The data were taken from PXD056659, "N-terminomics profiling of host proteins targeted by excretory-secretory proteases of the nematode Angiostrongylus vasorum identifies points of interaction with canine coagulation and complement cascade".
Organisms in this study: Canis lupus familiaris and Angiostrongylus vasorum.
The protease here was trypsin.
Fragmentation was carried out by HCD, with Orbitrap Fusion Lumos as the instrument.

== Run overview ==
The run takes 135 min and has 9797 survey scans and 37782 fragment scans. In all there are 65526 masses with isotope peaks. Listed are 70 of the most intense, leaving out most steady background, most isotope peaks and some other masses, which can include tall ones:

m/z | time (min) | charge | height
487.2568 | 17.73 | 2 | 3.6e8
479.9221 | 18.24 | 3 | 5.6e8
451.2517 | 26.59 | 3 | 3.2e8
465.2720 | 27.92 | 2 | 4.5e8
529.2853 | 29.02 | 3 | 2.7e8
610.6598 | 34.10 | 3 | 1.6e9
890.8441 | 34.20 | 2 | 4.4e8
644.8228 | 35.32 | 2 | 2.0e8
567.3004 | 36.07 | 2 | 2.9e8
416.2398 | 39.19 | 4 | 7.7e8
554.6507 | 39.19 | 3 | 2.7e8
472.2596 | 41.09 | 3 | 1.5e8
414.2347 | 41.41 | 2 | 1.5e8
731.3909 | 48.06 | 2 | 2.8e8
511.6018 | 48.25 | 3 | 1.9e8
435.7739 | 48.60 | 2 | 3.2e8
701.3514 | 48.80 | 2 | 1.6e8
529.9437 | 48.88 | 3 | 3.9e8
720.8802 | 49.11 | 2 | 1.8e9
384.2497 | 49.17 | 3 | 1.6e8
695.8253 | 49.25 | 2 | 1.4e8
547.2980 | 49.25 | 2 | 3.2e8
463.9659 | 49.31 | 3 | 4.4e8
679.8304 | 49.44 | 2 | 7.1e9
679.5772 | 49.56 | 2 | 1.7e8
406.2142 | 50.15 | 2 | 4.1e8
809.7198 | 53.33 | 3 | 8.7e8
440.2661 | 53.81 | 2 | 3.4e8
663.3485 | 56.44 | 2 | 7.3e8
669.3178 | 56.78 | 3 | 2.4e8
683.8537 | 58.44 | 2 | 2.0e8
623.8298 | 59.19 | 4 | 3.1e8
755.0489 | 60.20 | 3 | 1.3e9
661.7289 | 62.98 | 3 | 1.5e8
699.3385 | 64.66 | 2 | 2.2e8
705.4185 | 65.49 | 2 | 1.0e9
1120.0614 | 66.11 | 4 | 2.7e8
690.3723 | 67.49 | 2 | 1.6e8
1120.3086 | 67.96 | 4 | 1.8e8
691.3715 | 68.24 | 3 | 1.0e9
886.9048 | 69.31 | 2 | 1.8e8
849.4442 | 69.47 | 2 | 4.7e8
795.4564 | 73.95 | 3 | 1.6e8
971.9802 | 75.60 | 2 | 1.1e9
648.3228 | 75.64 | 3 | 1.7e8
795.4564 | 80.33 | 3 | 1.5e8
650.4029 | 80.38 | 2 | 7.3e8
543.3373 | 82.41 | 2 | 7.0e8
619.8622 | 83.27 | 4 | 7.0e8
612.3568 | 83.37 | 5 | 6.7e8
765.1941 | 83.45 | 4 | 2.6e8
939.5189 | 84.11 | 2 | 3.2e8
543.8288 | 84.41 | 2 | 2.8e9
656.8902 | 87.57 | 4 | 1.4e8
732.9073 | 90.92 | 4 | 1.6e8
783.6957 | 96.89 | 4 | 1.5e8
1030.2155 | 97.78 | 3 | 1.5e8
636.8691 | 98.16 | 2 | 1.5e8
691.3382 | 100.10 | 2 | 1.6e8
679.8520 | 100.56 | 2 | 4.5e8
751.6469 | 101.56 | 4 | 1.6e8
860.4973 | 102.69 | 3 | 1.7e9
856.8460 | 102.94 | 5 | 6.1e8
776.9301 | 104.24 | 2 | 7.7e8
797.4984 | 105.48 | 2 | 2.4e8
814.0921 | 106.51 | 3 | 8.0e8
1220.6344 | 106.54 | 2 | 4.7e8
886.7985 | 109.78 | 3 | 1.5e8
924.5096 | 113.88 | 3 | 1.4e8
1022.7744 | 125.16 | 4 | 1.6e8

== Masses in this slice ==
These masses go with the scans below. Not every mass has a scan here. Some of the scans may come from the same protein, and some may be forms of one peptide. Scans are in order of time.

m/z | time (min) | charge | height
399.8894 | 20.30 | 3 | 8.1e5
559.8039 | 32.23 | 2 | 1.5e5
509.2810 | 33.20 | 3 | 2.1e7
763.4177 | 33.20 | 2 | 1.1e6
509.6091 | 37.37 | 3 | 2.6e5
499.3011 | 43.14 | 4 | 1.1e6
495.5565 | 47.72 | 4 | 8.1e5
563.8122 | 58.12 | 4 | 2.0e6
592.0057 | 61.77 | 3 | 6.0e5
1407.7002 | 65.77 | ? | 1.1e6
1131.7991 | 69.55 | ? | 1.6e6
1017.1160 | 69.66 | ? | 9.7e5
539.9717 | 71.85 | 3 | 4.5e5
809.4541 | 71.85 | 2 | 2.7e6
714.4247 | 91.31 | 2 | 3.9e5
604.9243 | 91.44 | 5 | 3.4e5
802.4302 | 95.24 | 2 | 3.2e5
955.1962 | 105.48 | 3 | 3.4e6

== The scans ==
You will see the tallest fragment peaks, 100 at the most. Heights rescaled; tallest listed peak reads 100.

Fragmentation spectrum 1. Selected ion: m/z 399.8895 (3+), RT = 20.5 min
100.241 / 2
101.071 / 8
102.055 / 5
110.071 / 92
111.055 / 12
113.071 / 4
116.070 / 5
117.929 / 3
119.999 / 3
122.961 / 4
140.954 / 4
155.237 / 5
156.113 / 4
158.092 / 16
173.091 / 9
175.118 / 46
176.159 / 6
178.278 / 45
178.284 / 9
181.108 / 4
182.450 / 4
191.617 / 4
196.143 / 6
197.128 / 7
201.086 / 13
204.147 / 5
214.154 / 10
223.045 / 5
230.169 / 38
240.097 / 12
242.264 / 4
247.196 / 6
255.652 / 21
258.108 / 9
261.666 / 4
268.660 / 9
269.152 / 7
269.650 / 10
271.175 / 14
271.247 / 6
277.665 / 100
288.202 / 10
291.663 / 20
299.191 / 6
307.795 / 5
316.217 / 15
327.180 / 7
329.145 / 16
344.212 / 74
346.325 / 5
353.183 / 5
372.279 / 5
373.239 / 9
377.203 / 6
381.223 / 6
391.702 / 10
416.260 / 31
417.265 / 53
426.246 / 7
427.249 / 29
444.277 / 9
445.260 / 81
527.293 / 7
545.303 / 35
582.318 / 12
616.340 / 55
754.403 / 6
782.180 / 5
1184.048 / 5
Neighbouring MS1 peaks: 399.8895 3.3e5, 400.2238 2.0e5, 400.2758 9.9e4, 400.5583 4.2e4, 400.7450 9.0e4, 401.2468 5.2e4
Best hit: [TMT6plex]-NTHAEQLR
Estimated confidence: 99%
Close rivals: -
From: Apolipoprotein A-IV (APOA4, E2RE76, Canis lupus)
Assigned peaks:
* 101.071 = imm. Q
* 102.055 = imm. E
* 110.071 = imm. H
* 158.092 = y1-NH3
* 173.091 = internal-AE-CO
* 175.118 = y1
* 201.086 = internal-AE
* 230.169 = whole tag
* 240.097 = internal-EQ-H2O
* 258.108 = internal-EQ
* 271.175 = y2-NH3
* 288.202 = y2
* 291.663 = b3^2
* 316.217 = a1
* 327.180 = b4^2
* 329.145 = internal-AEQ
* 344.212 = b1
* 377.203 = y6^2
* 391.702 = b5^2
* 416.260 = y3
* 417.265 = a2
* 427.249 = b2-H2O
* 445.260 = b2
* 527.293 = y4-H2O
* 545.303 = y4
* 582.318 = b3
* 616.340 = y5

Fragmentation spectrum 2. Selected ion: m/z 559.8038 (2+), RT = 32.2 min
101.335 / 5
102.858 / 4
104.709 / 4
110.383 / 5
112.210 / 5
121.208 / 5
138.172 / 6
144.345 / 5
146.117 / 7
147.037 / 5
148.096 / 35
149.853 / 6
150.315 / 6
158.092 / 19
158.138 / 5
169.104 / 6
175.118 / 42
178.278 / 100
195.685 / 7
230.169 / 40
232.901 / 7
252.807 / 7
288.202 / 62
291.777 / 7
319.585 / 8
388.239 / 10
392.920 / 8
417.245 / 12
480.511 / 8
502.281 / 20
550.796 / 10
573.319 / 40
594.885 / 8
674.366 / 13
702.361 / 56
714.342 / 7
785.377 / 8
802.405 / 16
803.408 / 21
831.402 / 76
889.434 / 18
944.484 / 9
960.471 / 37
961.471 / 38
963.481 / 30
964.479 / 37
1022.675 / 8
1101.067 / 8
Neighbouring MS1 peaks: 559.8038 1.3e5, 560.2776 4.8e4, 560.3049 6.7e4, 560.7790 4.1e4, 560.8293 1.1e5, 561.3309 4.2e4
Best hit: [TMT6plex]-SANAEELR
Estimated confidence: 99%
Close rivals: -
From: Apolipoprotein A-IV (APOA4, E2RE76, Canis lupus)
Assigned peaks:
* 158.092 = y1-NH3
* 175.118 = y1
* 230.169 = whole tag
* 288.202 = y2
* 388.239 = b2
* 417.245 = y3
* 502.281 = b3
* 550.796 = precursor-H2O^2
* 573.319 = b4
* 674.366 = a5
* 702.361 = b5
* 714.342 = y6-NH3
* 785.377 = y7-NH3
* 802.405 = y7
* 803.408 = a6
* 831.402 = b6
* 944.484 = b7

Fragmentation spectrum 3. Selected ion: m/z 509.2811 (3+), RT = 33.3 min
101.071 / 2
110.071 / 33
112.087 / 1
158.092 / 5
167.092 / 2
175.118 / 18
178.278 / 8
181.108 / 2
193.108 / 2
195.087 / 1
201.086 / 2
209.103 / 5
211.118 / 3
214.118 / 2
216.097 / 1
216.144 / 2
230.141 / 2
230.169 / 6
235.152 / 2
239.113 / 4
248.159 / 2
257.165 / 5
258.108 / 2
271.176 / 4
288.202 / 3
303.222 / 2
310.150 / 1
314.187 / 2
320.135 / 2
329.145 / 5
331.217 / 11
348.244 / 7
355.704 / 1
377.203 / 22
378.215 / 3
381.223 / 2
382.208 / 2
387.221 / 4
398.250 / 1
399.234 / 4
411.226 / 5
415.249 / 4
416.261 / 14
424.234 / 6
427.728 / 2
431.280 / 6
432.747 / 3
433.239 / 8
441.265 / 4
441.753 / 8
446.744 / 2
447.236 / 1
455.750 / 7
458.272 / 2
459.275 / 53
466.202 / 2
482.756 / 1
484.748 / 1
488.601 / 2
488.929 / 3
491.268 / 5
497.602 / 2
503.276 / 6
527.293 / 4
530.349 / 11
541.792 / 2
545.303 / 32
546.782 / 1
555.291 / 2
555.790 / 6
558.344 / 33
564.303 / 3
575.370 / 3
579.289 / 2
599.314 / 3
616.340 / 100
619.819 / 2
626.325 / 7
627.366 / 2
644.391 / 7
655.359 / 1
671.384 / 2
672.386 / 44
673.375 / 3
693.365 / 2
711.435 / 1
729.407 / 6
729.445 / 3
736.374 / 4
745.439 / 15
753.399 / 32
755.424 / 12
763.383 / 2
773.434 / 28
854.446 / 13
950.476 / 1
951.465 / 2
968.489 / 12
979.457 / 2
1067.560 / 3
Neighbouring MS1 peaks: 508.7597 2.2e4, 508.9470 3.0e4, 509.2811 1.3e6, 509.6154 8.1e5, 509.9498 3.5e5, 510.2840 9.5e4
Relative to scan 1, this peptide measures about 328.17 Da heavier. Shared peaks include scan 1's y1, y2, y3, y4, y5 and y6^2. Shifted by that mass, divided by the ion's charge: scan 1's b1 to 672.386 (b4 here), b2 to 773.434 (b5 here), b3^2 to 455.750 (b6^2 here), b4^2 to 491.268 (b7^2 here), b5^2 to 555.790 (b8^2 here).
Best hit: [TMT6plex]-TQVNTHAEQLR
Estimated confidence: 99%
Close rivals: -
From: Apolipoprotein A-IV (APOA4, E2RE76, Canis lupus)
Assigned peaks:
* 101.071 = imm. Q
* 110.071 = imm. H
* 112.087 = imm. R-NH3
* 158.092 = y1-NH3
* 175.118 = y1
* 181.108 = internal-HA-CO
* 201.086 = internal-AE
* 209.103 = internal-HA
* 211.118 = internal-TH-CO
* 214.118 = internal-VN
* 216.097 = internal-NT
* 230.169 = whole tag
* 239.113 = internal-TH
* 258.108 = internal-EQ
* 271.176 = y2-NH3
* 288.202 = y2
* 303.222 = a1
* 310.150 = internal-THA
* 329.145 = internal-AEQ
* 331.217 = b1
* 377.203 = y6^2
* 398.250 = y3-H2O
* 399.234 = y3-NH3
* 416.261 = y3
* 427.728 = y7^2
* 431.280 = a2
* 441.265 = b2-H2O
* 446.744 = b6-H2O^2
* 447.236 = b6-NH3^2
* 455.750 = b6^2
* 459.275 = b2
* 466.202 = internal-HAEQ
* 482.756 = b7-NH3^2
* 484.748 = y8^2
* 491.268 = b7^2
* 503.276 = precursor-H2O^3
* 527.293 = y4-H2O
* 530.349 = a3
* 545.303 = y4
* 546.782 = b8-H2O^2
* 555.790 = b8^2
* 558.344 = b3
* 599.314 = y5-NH3
* 616.340 = y5
* 619.819 = b9^2
* 644.391 = a4
* 655.359 = b4-NH3
* 672.386 = b4
* 736.374 = y6-NH3
* 745.439 = a5
* 753.399 = y6
* 755.424 = b5-H2O
* 773.434 = b5
* 854.446 = y7
* 950.476 = y8-H2O
* 951.465 = y8-NH3
* 968.489 = y8
* 1067.560 = y9

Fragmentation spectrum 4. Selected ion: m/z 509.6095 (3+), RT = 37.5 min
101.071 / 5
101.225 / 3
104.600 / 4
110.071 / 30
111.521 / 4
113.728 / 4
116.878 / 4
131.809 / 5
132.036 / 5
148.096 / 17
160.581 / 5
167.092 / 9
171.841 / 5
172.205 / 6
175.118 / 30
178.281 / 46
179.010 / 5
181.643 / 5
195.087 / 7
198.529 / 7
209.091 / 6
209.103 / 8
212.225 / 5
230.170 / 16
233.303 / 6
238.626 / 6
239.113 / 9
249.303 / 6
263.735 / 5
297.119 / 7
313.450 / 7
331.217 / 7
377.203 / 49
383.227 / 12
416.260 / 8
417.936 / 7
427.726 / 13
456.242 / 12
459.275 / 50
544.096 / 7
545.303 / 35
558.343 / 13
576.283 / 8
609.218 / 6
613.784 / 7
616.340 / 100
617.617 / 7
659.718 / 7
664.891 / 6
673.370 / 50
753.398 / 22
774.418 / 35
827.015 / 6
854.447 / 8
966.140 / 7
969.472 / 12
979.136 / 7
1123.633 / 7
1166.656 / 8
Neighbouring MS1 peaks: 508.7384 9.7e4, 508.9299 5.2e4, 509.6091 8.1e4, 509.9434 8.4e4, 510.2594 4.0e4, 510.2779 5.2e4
Against scan 3, the neutral mass is about 0.99 Da heavier. Recurring here: scan 3's y1, y3, y4, y5, y6, y6^2, y7 and y7^2. Moved by the same mass, divided by the ion's charge: that scan's b4 to 673.370, b5 to 774.418, b6^2 to 456.242, y8 to 969.472.
Best hit: [TMT6plex]-TQVN[Deamidated]THAEQLR
Estimated confidence: 99%
Close rivals: -
From: Apolipoprotein A-IV (APOA4, E2RE76, Canis lupus)
Assigned peaks:
* 101.071 = imm. Q
* 110.071 = imm. H
* 175.118 = y1
* 209.103 = internal-HA
* 230.170 = whole tag
* 239.113 = internal-TH
* 331.217 = b1
* 377.203 = y6^2
* 416.260 = y3
* 427.726 = y7^2
* 456.242 = b6^2
* 459.275 = b2
* 545.303 = y4
* 558.343 = b3
* 616.340 = y5
* 673.370 = b4
* 753.398 = y6
* 774.418 = b5
* 854.447 = y7
* 969.472 = y8

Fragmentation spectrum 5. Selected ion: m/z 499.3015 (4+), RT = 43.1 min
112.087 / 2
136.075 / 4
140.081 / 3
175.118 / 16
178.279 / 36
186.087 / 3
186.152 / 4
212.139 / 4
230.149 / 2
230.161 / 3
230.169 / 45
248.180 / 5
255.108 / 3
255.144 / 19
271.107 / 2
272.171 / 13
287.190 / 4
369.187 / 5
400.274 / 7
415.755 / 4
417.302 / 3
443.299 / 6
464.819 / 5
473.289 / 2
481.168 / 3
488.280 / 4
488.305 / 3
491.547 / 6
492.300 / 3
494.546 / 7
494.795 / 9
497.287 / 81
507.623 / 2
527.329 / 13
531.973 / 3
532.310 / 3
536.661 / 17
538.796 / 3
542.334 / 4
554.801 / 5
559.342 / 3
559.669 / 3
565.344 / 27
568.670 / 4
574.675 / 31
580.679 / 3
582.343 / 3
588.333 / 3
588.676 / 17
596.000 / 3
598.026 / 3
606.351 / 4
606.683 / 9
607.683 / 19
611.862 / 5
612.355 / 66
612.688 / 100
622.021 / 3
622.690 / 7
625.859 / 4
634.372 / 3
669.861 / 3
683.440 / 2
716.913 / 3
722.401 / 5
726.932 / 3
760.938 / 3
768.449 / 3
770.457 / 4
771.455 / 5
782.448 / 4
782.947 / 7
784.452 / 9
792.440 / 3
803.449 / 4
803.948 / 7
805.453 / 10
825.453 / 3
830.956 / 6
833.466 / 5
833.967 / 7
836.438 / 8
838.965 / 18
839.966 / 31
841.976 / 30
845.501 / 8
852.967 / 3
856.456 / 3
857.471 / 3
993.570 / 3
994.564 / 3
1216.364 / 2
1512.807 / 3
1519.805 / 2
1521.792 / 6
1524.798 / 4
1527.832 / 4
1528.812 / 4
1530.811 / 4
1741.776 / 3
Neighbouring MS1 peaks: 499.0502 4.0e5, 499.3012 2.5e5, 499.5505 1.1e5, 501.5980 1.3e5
Best hit: [TMT6plex]-GLQK[TMT6plex]DYSK[TMT6plex]NPR picked at isotope +1
Estimated confidence: 99%
Close rivals: -
From: Inter-alpha-trypsin inhibitor heavy chain H1 (ITIH1, A0A8I3Q1V1, Canis lupus)
Assigned peaks:
* 112.087 = imm. R-NH3
* 136.075 = imm. Y
* 175.118 = y1
* 230.169 = whole tag
* 255.144 = y2-NH3
* 272.171 = y2
* 287.190 = b1
* 369.187 = y3-NH3
* 400.274 = b2
* 415.755 = y5^2
* 443.299 = b4^2
* 488.280 = y6-H2O^2
* 492.300 = b5-NH3^2
* 494.546 = precursor-H2O^4
* 494.795 = precursor-NH3^4
* 497.287 = y6^2
* 531.973 = y9^3
* 532.310 = y9^3 isotope
* 536.661 = b8^3
* 554.801 = y7^2
* 559.342 = internal-SK[TMT6plex]N
* 574.675 = b9^3
* 582.343 = b6^2
* 625.859 = b7^2
* 722.401 = internal-YSK[TMT6plex]N
* 993.570 = y6

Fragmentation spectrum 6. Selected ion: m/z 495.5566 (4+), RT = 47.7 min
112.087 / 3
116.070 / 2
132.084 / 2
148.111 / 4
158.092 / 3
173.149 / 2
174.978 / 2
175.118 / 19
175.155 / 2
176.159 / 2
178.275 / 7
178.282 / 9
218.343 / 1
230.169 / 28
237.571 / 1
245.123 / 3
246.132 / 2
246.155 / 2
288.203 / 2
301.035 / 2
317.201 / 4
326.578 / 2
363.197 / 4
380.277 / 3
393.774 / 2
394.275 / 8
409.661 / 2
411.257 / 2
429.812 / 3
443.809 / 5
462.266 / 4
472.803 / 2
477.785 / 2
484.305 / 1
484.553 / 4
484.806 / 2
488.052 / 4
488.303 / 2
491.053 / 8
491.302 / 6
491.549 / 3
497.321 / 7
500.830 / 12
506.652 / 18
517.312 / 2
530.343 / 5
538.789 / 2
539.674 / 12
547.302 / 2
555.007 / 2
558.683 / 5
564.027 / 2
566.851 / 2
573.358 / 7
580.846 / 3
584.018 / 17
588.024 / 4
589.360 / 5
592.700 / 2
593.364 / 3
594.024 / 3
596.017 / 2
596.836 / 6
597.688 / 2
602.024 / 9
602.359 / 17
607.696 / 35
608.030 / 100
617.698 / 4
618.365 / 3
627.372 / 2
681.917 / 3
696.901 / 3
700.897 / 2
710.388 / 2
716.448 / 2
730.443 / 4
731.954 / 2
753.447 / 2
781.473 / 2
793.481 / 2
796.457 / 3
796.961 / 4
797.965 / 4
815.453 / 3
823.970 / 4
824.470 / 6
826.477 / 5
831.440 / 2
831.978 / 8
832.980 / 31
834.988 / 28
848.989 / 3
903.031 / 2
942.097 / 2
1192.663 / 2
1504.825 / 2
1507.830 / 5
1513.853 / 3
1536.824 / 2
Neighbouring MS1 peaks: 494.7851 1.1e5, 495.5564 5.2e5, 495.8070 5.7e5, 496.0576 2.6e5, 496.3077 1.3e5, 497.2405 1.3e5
Best hit: [TMT6plex]-SLK[TMT6plex]VNC[Carbamidomethyl]K[TMT6plex]VTSR
Estimated confidence: 99%
Close rivals: -
From: Inter-alpha-trypsin inhibitor heavy chain H1 (ITIH1, A0A8I3Q1V1, Canis lupus)
Assigned peaks:
* 112.087 = imm. R-NH3
* 158.092 = y1-NH3
* 175.118 = y1
* 230.169 = whole tag
* 245.123 = y2-NH3
* 317.201 = b1
* 363.197 = y3
* 394.275 = b3^2
* 443.809 = b4^2
* 462.266 = y4
* 491.053 = precursor-H2O^4
* 491.302 = precursor-NH3^4
* 491.549 = precursor-NH3^4 isotope
* 500.830 = b5^2
* 506.652 = b7^3
* 517.312 = y9^3
* 538.789 = y7-NH3^2
* 539.674 = b8^3
* 547.302 = y7^2
* 555.007 = y10^3
* 573.358 = b9^3
* 580.846 = b6^2
* 596.836 = y8^2
* 1192.663 = y8

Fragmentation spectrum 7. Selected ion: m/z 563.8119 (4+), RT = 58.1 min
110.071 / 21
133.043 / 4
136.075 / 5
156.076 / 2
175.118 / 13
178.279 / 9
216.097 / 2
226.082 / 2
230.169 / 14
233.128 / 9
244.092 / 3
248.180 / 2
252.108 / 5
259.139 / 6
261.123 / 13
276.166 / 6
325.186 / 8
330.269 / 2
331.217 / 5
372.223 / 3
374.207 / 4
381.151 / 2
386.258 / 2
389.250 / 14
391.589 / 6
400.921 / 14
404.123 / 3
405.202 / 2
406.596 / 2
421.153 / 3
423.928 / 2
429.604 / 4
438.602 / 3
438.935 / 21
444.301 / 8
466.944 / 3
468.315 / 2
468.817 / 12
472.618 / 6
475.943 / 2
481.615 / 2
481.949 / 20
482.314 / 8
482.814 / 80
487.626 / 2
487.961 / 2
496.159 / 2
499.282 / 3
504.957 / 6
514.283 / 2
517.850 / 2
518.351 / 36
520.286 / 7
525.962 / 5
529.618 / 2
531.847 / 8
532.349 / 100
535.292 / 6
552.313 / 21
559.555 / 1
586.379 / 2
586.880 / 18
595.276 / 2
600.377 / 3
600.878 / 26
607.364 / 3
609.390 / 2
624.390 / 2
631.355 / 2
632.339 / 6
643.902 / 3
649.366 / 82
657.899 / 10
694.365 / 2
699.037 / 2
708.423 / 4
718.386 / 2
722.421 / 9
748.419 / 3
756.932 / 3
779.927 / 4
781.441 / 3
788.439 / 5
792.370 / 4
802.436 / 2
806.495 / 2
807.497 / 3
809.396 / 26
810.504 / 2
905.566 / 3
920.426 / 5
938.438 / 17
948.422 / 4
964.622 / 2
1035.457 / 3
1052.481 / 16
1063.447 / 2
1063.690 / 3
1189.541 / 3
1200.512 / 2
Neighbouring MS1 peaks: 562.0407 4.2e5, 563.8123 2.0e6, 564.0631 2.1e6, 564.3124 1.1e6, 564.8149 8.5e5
Best hit: [TMT6plex]-TLYK[TMT6plex]VHNEC[Carbamidomethyl]PYITR
Estimated confidence: 99%
Close rivals: -
From: Carboxypeptidase N catalytic chain (A0A8C0T756, Canis lupus)
Assigned peaks:
* 110.071 = imm. H
* 133.043 = imm. C(cam)
* 136.075 = imm. Y
* 175.118 = y1
* 216.097 = internal-NE-CO
* 226.082 = internal-NE-H2O
* 230.169 = whole tag
* 233.128 = internal-PY-CO
* 244.092 = internal-NE
* 252.108 = internal-HN
* 259.139 = y2-NH3
* 261.123 = internal-PY
* 276.166 = y2
* 325.186 = y5^2
* 331.217 = b1
* 372.223 = y3-NH3
* 374.207 = internal-PYI
* 381.151 = internal-HNE
* 389.250 = y3
* 400.921 = b6^3
* 404.123 = internal-NEC[Carbamidomethyl]
* 405.202 = y6^2
* 421.153 = internal-C[Carbamidomethyl]PY
* 438.935 = b7^3
* 444.301 = b2
* 481.949 = b8^3
* 482.814 = b4^2
* 532.349 = b5^2
* 535.292 = b9^3
* 552.313 = y4
* 559.555 = precursor-NH3^4
* 595.276 = y9^2
* 600.878 = b6^2
* 607.364 = b3
* 631.355 = y5-H2O
* 632.339 = y5-NH3
* 649.366 = y5
* 657.899 = b7^2
* 722.421 = b8^2
* 792.370 = y6-NH3
* 802.436 = b9^2
* 809.396 = y6
* 920.426 = y7-H2O
* 938.438 = y7
* 964.622 = b4
* 1035.457 = y8-NH3
* 1052.481 = y8
* 1063.690 = b5
* 1189.541 = y9

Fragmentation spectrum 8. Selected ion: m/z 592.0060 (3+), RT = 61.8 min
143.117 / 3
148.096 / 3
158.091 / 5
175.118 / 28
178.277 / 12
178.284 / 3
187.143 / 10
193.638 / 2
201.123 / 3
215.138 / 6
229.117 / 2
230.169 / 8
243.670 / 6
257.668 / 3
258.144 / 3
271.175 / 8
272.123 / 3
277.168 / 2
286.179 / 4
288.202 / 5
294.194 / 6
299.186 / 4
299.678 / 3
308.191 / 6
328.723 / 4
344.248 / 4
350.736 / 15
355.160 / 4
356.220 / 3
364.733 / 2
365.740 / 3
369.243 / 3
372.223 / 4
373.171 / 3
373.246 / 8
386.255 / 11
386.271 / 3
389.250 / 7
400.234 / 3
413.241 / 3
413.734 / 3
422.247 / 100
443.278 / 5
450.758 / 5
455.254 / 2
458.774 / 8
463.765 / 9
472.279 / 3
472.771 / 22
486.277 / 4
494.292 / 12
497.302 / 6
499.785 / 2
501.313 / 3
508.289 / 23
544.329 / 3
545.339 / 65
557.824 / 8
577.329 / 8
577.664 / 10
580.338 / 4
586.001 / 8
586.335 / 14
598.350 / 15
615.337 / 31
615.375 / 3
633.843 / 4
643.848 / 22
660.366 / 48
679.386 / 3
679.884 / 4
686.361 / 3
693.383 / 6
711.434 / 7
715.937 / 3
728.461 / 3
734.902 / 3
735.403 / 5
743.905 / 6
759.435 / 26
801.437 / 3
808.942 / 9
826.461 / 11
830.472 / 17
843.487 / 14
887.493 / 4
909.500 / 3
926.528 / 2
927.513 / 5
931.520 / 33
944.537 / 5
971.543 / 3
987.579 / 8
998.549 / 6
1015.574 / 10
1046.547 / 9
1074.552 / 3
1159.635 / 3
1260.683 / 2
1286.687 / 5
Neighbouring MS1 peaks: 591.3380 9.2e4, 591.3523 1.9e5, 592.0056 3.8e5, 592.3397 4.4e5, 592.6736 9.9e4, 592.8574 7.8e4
Best hit: [TMT6plex]-RQTLDTAVDGVTIR
Estimated confidence: 99%
Close rivals: -
From: Inter-alpha-trypsin inhibitor heavy chain H1 (ITIH1, A0A8I3Q1V1, Canis lupus)
Assigned peaks:
* 158.091 = y1-NH3
* 175.118 = y1
* 187.143 = internal-TL-CO
* 193.638 = b1^2
* 201.123 = internal-VT
* 215.138 = internal-TL
* 229.117 = internal-LD
* 230.169 = whole tag
* 257.668 = b2^2
* 258.144 = internal-GVT
* 271.175 = y2-NH3
* 272.123 = internal-VDG
* 288.202 = y2
* 299.186 = b3-H2O^2
* 299.678 = b3-NH3^2
* 308.191 = b3^2
* 356.220 = b4-NH3^2
* 364.733 = b4^2
* 372.223 = y3-NH3
* 373.171 = internal-DGVT
* 386.271 = b1
* 389.250 = y3
* 413.241 = b5-H2O^2
* 413.734 = b5-NH3^2
* 422.247 = b5^2
* 463.765 = b6-H2O^2
* 472.771 = b6^2
* 497.302 = b2-NH3
* 508.289 = b7^2
* 545.339 = y5
* 557.824 = b8^2
* 586.001 = precursor-H2O^3
* 586.335 = precursor-H2O^3 isotope
* 598.350 = b3-NH3
* 615.337 = b9^2
* 615.375 = b3
* 643.848 = b10^2
* 660.366 = y6
* 686.361 = y13-NH3^2
* 693.383 = b11^2
* 711.434 = b4-NH3
* 728.461 = b4
* 734.902 = b12-H2O^2
* 743.905 = b12^2
* 759.435 = y7
* 826.461 = b5-NH3
* 830.472 = y8
* 843.487 = b5
* 926.528 = b6-H2O
* 927.513 = b6-NH3
* 931.520 = y9
* 944.537 = b6
* 987.579 = a7
* 998.549 = b7-NH3
* 1015.574 = b7
* 1046.547 = y10
* 1159.635 = y11
* 1260.683 = y12
* 1286.687 = b10

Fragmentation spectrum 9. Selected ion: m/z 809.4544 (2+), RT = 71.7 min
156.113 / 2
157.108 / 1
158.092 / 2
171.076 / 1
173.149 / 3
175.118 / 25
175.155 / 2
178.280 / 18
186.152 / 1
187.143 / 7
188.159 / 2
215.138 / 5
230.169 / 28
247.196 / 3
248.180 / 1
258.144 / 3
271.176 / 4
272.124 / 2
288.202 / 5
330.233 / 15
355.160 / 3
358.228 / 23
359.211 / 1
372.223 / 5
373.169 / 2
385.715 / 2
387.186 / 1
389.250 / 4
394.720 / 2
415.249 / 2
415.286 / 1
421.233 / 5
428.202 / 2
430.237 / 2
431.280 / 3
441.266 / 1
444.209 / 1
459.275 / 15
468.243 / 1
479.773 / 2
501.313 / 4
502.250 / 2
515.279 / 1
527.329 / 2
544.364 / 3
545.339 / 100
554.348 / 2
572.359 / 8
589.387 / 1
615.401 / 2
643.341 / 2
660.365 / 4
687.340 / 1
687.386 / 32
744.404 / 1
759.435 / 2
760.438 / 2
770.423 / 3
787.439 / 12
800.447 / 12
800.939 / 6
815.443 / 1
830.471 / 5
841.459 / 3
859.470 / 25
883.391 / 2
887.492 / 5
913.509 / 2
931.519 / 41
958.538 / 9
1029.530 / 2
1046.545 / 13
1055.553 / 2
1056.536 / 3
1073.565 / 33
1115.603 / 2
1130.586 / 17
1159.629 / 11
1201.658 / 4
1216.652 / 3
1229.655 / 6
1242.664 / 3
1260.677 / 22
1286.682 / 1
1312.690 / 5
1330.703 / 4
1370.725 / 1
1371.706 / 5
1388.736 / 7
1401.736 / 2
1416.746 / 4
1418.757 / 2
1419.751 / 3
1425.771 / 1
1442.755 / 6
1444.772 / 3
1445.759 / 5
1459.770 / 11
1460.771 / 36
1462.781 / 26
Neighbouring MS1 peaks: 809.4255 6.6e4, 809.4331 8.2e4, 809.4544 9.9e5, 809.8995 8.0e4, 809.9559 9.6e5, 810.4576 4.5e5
Relative to scan 8, this peptide measures about 156.10 Da lighter. Recurring here: scan 8's y5, y6, y7, y8, y9, y10, y11 and y12. Moved by the same mass: that scan's b3 to 459.275 (b2 here), b4 to 572.359 (b3 here), b5 to 687.386 (b4 here), b7 to 859.470 (b6 here), b10 to 1130.586 (b9 here).
Best hit: [TMT6plex]-QTLDTAVDGVTIR
Estimated confidence: 99%
Close rivals: -
From: Inter-alpha-trypsin inhibitor heavy chain H1 (ITIH1, A0A8I3Q1V1, Canis lupus)
Assigned peaks:
* 157.108 = y1-H2O
* 158.092 = y1-NH3
* 175.118 = y1
* 187.143 = internal-TL-CO
* 215.138 = internal-TL
* 230.169 = whole tag
* 258.144 = internal-GVT
* 271.176 = y2-NH3
* 272.124 = internal-VDG
* 288.202 = y2
* 330.233 = a1
* 358.228 = b1
* 372.223 = y3-NH3
* 373.169 = internal-DGVT
* 387.186 = internal-DTAV
* 389.250 = y3
* 431.280 = a2
* 441.266 = b2-H2O
* 459.275 = b2
* 527.329 = y5-H2O
* 544.364 = a3
* 545.339 = y5
* 554.348 = b3-H2O
* 572.359 = b3
* 643.341 = y6-NH3
* 660.365 = y6
* 687.386 = b4
* 759.435 = y7
* 770.423 = b5-H2O
* 800.447 = precursor-H2O^2
* 800.939 = precursor-NH3^2
* 830.471 = y8
* 841.459 = b6-H2O
* 859.470 = b6
* 913.509 = y9-H2O
* 931.519 = y9
* 958.538 = b7
* 1046.545 = y10
* 1055.553 = b8-H2O
* 1056.536 = b8-NH3
* 1073.565 = b8
* 1130.586 = b9
* 1159.629 = y11
* 1201.658 = a10
* 1229.655 = b10
* 1242.664 = y12-H2O
* 1260.677 = y12
* 1312.690 = b11-H2O
* 1330.703 = b11
* 1425.771 = b12-H2O

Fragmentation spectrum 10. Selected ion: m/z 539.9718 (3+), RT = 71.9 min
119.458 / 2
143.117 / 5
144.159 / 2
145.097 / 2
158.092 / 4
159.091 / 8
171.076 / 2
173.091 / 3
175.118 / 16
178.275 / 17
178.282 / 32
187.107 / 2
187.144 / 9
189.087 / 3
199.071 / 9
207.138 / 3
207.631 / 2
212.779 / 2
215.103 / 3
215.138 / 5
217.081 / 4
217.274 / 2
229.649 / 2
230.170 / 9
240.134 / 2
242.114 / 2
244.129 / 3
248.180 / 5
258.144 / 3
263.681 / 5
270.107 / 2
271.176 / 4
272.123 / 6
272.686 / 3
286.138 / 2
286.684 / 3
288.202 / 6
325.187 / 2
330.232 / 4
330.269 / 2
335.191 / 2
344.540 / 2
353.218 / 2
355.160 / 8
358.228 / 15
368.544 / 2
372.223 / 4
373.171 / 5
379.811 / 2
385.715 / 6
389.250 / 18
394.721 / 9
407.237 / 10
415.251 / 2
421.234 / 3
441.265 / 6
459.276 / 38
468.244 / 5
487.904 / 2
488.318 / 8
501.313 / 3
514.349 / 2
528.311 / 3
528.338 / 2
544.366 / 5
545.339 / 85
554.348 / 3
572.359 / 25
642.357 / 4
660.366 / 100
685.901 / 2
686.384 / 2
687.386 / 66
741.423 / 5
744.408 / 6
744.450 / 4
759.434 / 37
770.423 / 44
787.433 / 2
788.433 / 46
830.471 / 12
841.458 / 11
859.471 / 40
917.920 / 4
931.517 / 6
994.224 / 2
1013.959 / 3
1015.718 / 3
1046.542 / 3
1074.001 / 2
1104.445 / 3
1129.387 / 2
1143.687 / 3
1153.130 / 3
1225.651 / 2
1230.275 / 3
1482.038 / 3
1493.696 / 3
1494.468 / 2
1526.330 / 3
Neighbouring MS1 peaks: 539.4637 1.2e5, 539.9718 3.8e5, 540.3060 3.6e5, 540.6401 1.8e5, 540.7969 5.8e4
Same neutral mass as scan 9, in a different charge state and at about the same time. Shared peaks include that scan's y2, y3, y5, y6, y7, y8, y9 and y10.
Best hit: [TMT6plex]-QTLDTAVDGVTIR
Estimated confidence: 99%
Close rivals: -
From: Inter-alpha-trypsin inhibitor heavy chain H1 (ITIH1, A0A8I3Q1V1, Canis lupus)
Assigned peaks:
* 145.097 = internal-TA-CO
* 158.092 = y1-NH3
* 173.091 = internal-TA
* 175.118 = y1
* 187.107 = internal-VD-CO
* 187.144 = internal-TL-CO
* 189.087 = internal-DT-CO
* 199.071 = internal-DT-H2O
* 215.103 = internal-VD
* 215.138 = internal-TL
* 217.081 = internal-DT
* 230.170 = whole tag
* 240.134 = internal-GVT-H2O
* 258.144 = internal-GVT
* 271.176 = y2-NH3
* 272.123 = internal-VDG
* 286.138 = internal-AVD
* 288.202 = y2
* 330.232 = a1
* 358.228 = b1
* 372.223 = y3-NH3
* 373.171 = internal-DGVT
* 389.250 = y3
* 441.265 = b2-H2O
* 459.276 = b2
* 488.318 = y4
* 528.311 = y5-NH3
* 544.366 = a3
* 545.339 = y5
* 554.348 = b3-H2O
* 572.359 = b3
* 642.357 = y6-H2O
* 660.366 = y6
* 687.386 = b4
* 741.423 = y7-H2O
* 759.434 = y7
* 770.423 = b5-H2O
* 788.433 = b5
* 830.471 = y8
* 841.458 = b6-H2O
* 859.471 = b6
* 931.517 = y9
* 1046.542 = y10

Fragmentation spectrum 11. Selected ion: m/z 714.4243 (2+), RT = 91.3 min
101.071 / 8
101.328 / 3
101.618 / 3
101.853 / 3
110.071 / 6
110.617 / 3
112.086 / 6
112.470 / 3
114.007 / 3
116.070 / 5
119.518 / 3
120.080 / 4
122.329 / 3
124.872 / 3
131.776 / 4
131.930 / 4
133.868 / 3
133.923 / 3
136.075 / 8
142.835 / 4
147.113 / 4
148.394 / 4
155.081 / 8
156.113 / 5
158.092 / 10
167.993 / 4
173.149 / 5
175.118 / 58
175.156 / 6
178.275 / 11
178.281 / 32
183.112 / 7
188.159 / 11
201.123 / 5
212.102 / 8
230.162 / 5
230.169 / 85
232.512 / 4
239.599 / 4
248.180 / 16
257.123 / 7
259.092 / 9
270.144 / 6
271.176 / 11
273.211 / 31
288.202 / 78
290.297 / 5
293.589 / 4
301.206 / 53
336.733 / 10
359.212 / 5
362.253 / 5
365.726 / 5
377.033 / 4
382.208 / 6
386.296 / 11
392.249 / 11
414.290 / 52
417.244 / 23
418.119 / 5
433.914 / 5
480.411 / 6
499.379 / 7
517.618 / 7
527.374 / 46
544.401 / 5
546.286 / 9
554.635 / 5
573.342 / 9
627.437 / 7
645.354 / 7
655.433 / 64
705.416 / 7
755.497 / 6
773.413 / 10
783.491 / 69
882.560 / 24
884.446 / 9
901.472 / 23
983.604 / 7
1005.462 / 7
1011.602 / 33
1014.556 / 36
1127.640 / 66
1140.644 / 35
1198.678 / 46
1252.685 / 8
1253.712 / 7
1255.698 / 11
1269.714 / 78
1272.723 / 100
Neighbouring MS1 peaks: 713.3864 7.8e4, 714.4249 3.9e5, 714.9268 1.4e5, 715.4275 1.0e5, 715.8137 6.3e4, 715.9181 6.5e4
Best hit: [TMT6plex]-ALLQQVEELR
Estimated confidence: 99%
Close rivals: -
From: Apolipoprotein A-IV (APOA4, E2RE76, Canis lupus)
Assigned peaks:
* 101.071 = imm. Q
* 112.086 = imm. R-NH3
* 158.092 = y1-NH3
* 175.118 = y1
* 230.169 = whole tag
* 257.123 = internal-QQ
* 259.092 = internal-EE
* 271.176 = y2-NH3
* 273.211 = a1
* 288.202 = y2
* 301.206 = b1
* 386.296 = a2
* 414.290 = b2
* 417.244 = y3
* 499.379 = a3
* 527.374 = b3
* 546.286 = y4
* 627.437 = a4
* 645.354 = y5
* 655.433 = b4
* 705.416 = precursor-H2O^2
* 755.497 = a5
* 773.413 = y6
* 783.491 = b5
* 882.560 = b6
* 884.446 = y7-NH3
* 901.472 = y7
* 983.604 = a7
* 1011.602 = b7
* 1014.556 = y8
* 1127.640 = y9
* 1140.644 = b8

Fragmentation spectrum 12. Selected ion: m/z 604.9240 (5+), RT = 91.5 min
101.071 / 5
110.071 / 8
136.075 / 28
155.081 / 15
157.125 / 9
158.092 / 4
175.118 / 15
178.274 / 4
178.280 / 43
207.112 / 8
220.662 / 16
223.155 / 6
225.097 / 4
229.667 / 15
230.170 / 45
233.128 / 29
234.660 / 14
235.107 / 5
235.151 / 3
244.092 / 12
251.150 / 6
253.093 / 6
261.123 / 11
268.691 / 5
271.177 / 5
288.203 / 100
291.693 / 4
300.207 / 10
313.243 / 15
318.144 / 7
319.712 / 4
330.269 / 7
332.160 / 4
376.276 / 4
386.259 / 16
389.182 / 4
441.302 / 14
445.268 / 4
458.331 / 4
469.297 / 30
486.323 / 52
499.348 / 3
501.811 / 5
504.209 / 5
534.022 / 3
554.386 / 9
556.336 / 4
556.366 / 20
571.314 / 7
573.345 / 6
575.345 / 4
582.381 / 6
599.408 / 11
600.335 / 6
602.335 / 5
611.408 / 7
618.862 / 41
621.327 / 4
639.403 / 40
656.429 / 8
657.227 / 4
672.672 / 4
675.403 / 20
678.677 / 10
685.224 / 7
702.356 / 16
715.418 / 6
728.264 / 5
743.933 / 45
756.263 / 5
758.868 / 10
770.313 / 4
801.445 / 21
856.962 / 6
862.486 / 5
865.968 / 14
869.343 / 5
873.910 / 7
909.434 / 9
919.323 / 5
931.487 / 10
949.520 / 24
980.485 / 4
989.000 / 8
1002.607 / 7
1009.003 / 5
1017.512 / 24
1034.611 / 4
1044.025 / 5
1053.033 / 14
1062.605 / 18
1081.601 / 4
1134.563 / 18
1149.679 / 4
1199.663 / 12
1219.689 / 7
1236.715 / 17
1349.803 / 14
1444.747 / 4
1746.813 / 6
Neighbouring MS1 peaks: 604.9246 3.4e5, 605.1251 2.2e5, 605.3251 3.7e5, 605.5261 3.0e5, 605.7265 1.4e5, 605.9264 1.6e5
Best hit: QK[TMT6plex]LGPYAGDMEDHLSFLEK[TMT6plex]DLR
Estimated confidence: 99%
Close rivals: -
From: Apolipoprotein A-IV (APOA4, E2RE76, Canis lupus)
Assigned peaks:
* 101.071 = a1
* 110.071 = imm. H
* 136.075 = imm. Y
* 155.081 = internal-GP
* 158.092 = y1-NH3
* 175.118 = y1
* 207.112 = internal-YA-CO
* 223.155 = internal-HL-CO
* 225.097 = internal-DH-CO
* 230.170 = whole tag
* 233.128 = internal-PY-CO
* 234.660 = b2-H2O^2
* 235.107 = internal-YA
* 235.151 = b2-NH3^2
* 244.092 = internal-AGD
* 251.150 = internal-HL
* 253.093 = internal-DH
* 261.123 = internal-PY
* 271.177 = y2-NH3
* 288.203 = y2
* 291.693 = b3-NH3^2
* 300.207 = b3^2
* 318.144 = internal-GPY
* 319.712 = b4-H2O^2
* 332.160 = internal-PYA
* 389.182 = internal-GPYA
* 445.268 = y5^2
* 458.331 = a2
* 469.297 = b2-NH3
* 486.323 = b2
* 501.811 = y6^2
* 504.209 = internal-PYAGD
* 571.314 = b9-H2O^2
* 575.345 = y7^2
* 582.381 = b3-NH3
* 599.408 = b3
* 602.335 = internal-EK[TMT6plex]D
* 618.862 = y8^2
* 621.327 = y13^3
* 639.403 = b4-NH3
* 656.429 = b4
* 675.403 = y9^2
* 678.677 = y15^3
* 702.356 = y16^3
* 715.418 = internal-LEK[TMT6plex]D
* 743.933 = y10^2
* 758.868 = b12-H2O^2
* 801.445 = y11^2
* 856.962 = y12-H2O^2
* 865.968 = y12^2
* 931.487 = y13^2
* 980.485 = y14-NH3^2
* 989.000 = y14^2
* 1002.607 = y6
* 1009.003 = y15-NH3^2
* 1017.512 = y15^2
* 1044.025 = y16-H2O^2
* 1053.033 = y16^2
* 1134.563 = y17^2
* 1149.679 = y7
* 1219.689 = y8-NH3
* 1236.715 = y8
* 1349.803 = y9

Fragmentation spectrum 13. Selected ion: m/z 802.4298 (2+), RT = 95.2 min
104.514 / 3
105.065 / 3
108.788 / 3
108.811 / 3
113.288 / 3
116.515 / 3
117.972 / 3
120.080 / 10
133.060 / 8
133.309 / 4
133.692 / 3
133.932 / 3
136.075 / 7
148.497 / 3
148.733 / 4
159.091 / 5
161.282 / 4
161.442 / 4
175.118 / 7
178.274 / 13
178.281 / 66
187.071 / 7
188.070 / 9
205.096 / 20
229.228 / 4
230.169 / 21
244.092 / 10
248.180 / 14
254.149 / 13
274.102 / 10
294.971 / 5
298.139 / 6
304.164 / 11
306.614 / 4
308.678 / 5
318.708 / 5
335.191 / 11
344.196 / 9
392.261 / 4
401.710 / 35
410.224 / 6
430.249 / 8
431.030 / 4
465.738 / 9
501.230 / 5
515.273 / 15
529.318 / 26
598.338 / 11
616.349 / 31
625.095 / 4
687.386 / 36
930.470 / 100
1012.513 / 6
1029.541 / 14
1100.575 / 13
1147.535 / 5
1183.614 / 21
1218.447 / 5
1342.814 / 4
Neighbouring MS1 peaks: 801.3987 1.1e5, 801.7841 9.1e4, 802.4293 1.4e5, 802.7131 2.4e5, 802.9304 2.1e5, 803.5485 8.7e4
Best hit: [TMT6plex]-AEVSADQVATVVW
Estimated confidence: 99%
Close rivals: -
From: Apolipoprotein A-IV (APOA4, E2RE76, Canis lupus)
Assigned peaks:
* 159.091 = imm. W
* 187.071 = internal-AD
* 205.096 = y1
* 230.169 = whole tag
* 244.092 = internal-DQ
* 274.102 = internal-SAD
* 304.164 = y2
* 430.249 = b2
* 529.318 = b3
* 598.338 = b4-H2O
* 616.349 = b4
* 687.386 = b5
* 930.470 = b7
* 1012.513 = b8-NH3
* 1029.541 = b8
* 1100.575 = b9
* 1183.614 = b10-H2O

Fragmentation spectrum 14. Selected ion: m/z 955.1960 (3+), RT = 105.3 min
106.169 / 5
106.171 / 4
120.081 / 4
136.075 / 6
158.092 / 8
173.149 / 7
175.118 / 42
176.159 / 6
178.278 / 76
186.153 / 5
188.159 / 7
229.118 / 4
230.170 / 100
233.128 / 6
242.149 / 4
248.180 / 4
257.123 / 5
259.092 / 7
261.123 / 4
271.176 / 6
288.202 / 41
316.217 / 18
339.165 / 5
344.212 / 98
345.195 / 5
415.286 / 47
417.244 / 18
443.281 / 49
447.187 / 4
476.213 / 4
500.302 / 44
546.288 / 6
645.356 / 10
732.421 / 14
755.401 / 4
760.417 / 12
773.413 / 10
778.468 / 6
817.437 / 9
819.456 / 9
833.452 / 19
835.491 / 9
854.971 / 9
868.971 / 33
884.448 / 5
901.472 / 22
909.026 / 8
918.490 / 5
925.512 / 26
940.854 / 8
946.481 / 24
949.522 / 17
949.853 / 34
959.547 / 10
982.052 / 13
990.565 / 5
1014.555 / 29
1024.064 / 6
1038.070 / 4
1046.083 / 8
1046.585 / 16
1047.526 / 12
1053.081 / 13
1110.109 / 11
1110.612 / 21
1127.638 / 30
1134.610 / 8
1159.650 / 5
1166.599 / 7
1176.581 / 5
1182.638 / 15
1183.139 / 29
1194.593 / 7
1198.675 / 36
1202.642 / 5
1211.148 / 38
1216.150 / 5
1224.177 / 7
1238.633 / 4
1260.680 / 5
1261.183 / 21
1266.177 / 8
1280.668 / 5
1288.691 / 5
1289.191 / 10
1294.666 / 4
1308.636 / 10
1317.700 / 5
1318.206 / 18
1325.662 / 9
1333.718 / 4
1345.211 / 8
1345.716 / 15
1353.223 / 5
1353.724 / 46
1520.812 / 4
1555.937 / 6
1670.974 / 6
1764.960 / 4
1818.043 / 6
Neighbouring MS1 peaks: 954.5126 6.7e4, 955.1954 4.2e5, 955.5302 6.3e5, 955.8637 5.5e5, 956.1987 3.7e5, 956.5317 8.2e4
Against scan 11, the neutral mass is about 1435.73 Da heavier. The peaks in common include scan 11's y2, y3, y4, y5, y6, y7, y8 and y9.
Best hit: [TMT6plex]-NVGPYGETFNK[TMT6plex]ALLQQVEELR
Estimated confidence: 99%
Close rivals: -
From: Apolipoprotein A-IV (APOA4, E2RE76, Canis lupus)
Assigned peaks:
* 120.081 = imm. F
* 136.075 = imm. Y
* 158.092 = y1-NH3
* 175.118 = y1
* 229.118 = internal-VE
* 230.170 = whole tag
* 233.128 = internal-PY-CO
* 242.149 = internal-LQ
* 257.123 = internal-QQ
* 259.092 = internal-EE
* 261.123 = internal-PY
* 271.176 = y2-NH3
* 288.202 = y2
* 316.217 = a1
* 344.212 = b1
* 415.286 = a2
* 417.244 = y3
* 443.281 = b2
* 447.187 = internal-PYGE
* 500.302 = b3
* 546.288 = y4
* 645.356 = y5
* 732.421 = a5
* 755.401 = y6-H2O
* 760.417 = b5
* 773.413 = y6
* 778.468 = y11^2
* 817.437 = b6
* 833.452 = b11^2
* 835.491 = y12^2
* 868.971 = b12^2
* 884.448 = y7-NH3
* 901.472 = y7
* 909.026 = y13^2
* 918.490 = a7
* 925.512 = b13^2
* 946.481 = b7
* 949.522 = precursor-NH3^3
* 949.853 = precursor-NH3^3 isotope
* 959.547 = y14^2
* 982.052 = b14^2
* 1014.555 = y8
* 1024.064 = y15^2
* 1046.083 = b15^2
* 1046.585 = b15^2 isotope
* 1047.526 = b8
* 1110.109 = b16^2
* 1110.612 = y9-NH3
* 1127.638 = y9
* 1159.650 = b17^2
* 1166.599 = a9
* 1176.581 = b9-H2O
* 1182.638 = y18^2
* 1183.139 = y18^2 isotope
* 1194.593 = b9
* 1198.675 = y10
* 1202.642 = y19-NH3^2
* 1211.148 = y19^2
* 1224.177 = b18^2
* 1260.680 = y20^2
* 1288.691 = b19^2
* 1289.191 = b19^2 isotope
* 1308.636 = b10
* 1555.937 = y11

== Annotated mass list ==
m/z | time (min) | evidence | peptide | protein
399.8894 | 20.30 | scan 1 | [TMT6plex]-NTHAEQLR | APOA4
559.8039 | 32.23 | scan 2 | [TMT6plex]-SANAEELR | APOA4
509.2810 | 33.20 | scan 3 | [TMT6plex]-TQVNTHAEQLR | APOA4
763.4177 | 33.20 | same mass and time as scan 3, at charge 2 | [TMT6plex]-TQVNTHAEQLR | APOA4
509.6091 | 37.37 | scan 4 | [TMT6plex]-TQVN[Deamidated]THAEQLR | APOA4
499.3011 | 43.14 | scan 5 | [TMT6plex]-GLQK[TMT6plex]DYSK[TMT6plex]NPR picked at isotope +1 | ITIH1
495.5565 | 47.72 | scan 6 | [TMT6plex]-SLK[TMT6plex]VNC[Carbamidomethyl]K[TMT6plex]VTSR | ITIH1
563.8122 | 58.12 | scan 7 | [TMT6plex]-TLYK[TMT6plex]VHNEC[Carbamidomethyl]PYITR | Carboxypeptidase N catalytic chain (A0A8C0T756)
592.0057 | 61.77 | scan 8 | [TMT6plex]-RQTLDTAVDGVTIR | ITIH1
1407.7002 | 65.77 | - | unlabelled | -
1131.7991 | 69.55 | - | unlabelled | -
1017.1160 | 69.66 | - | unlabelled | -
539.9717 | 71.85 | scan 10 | [TMT6plex]-QTLDTAVDGVTIR | ITIH1
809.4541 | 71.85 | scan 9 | [TMT6plex]-QTLDTAVDGVTIR | ITIH1
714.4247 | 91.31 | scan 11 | [TMT6plex]-ALLQQVEELR | APOA4
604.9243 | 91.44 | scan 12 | QK[TMT6plex]LGPYAGDMEDHLSFLEK[TMT6plex]DLR | APOA4
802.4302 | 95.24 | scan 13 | [TMT6plex]-AEVSADQVATVVW | APOA4
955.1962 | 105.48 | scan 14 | [TMT6plex]-NVGPYGETFNK[TMT6plex]ALLQQVEELR | APOA4

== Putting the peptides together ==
- Scans 1, 2, 3, 4, 11, 12, 13 and 14: 7 peptides of Apolipoprotein A-IV (APOA4, E2RE76, Canis lupus). These scans cover residues 20-32, 138-148, 251-258 and 300-342 of its 378 residues.
- Scans 5, 6, 8, 9 and 10: 4 peptides of Inter-alpha-trypsin inhibitor heavy chain H1 (ITIH1, A0A8I3Q1V1, Canis lupus). These scans cover residues 40-64 and 869-879 of its 910 residues.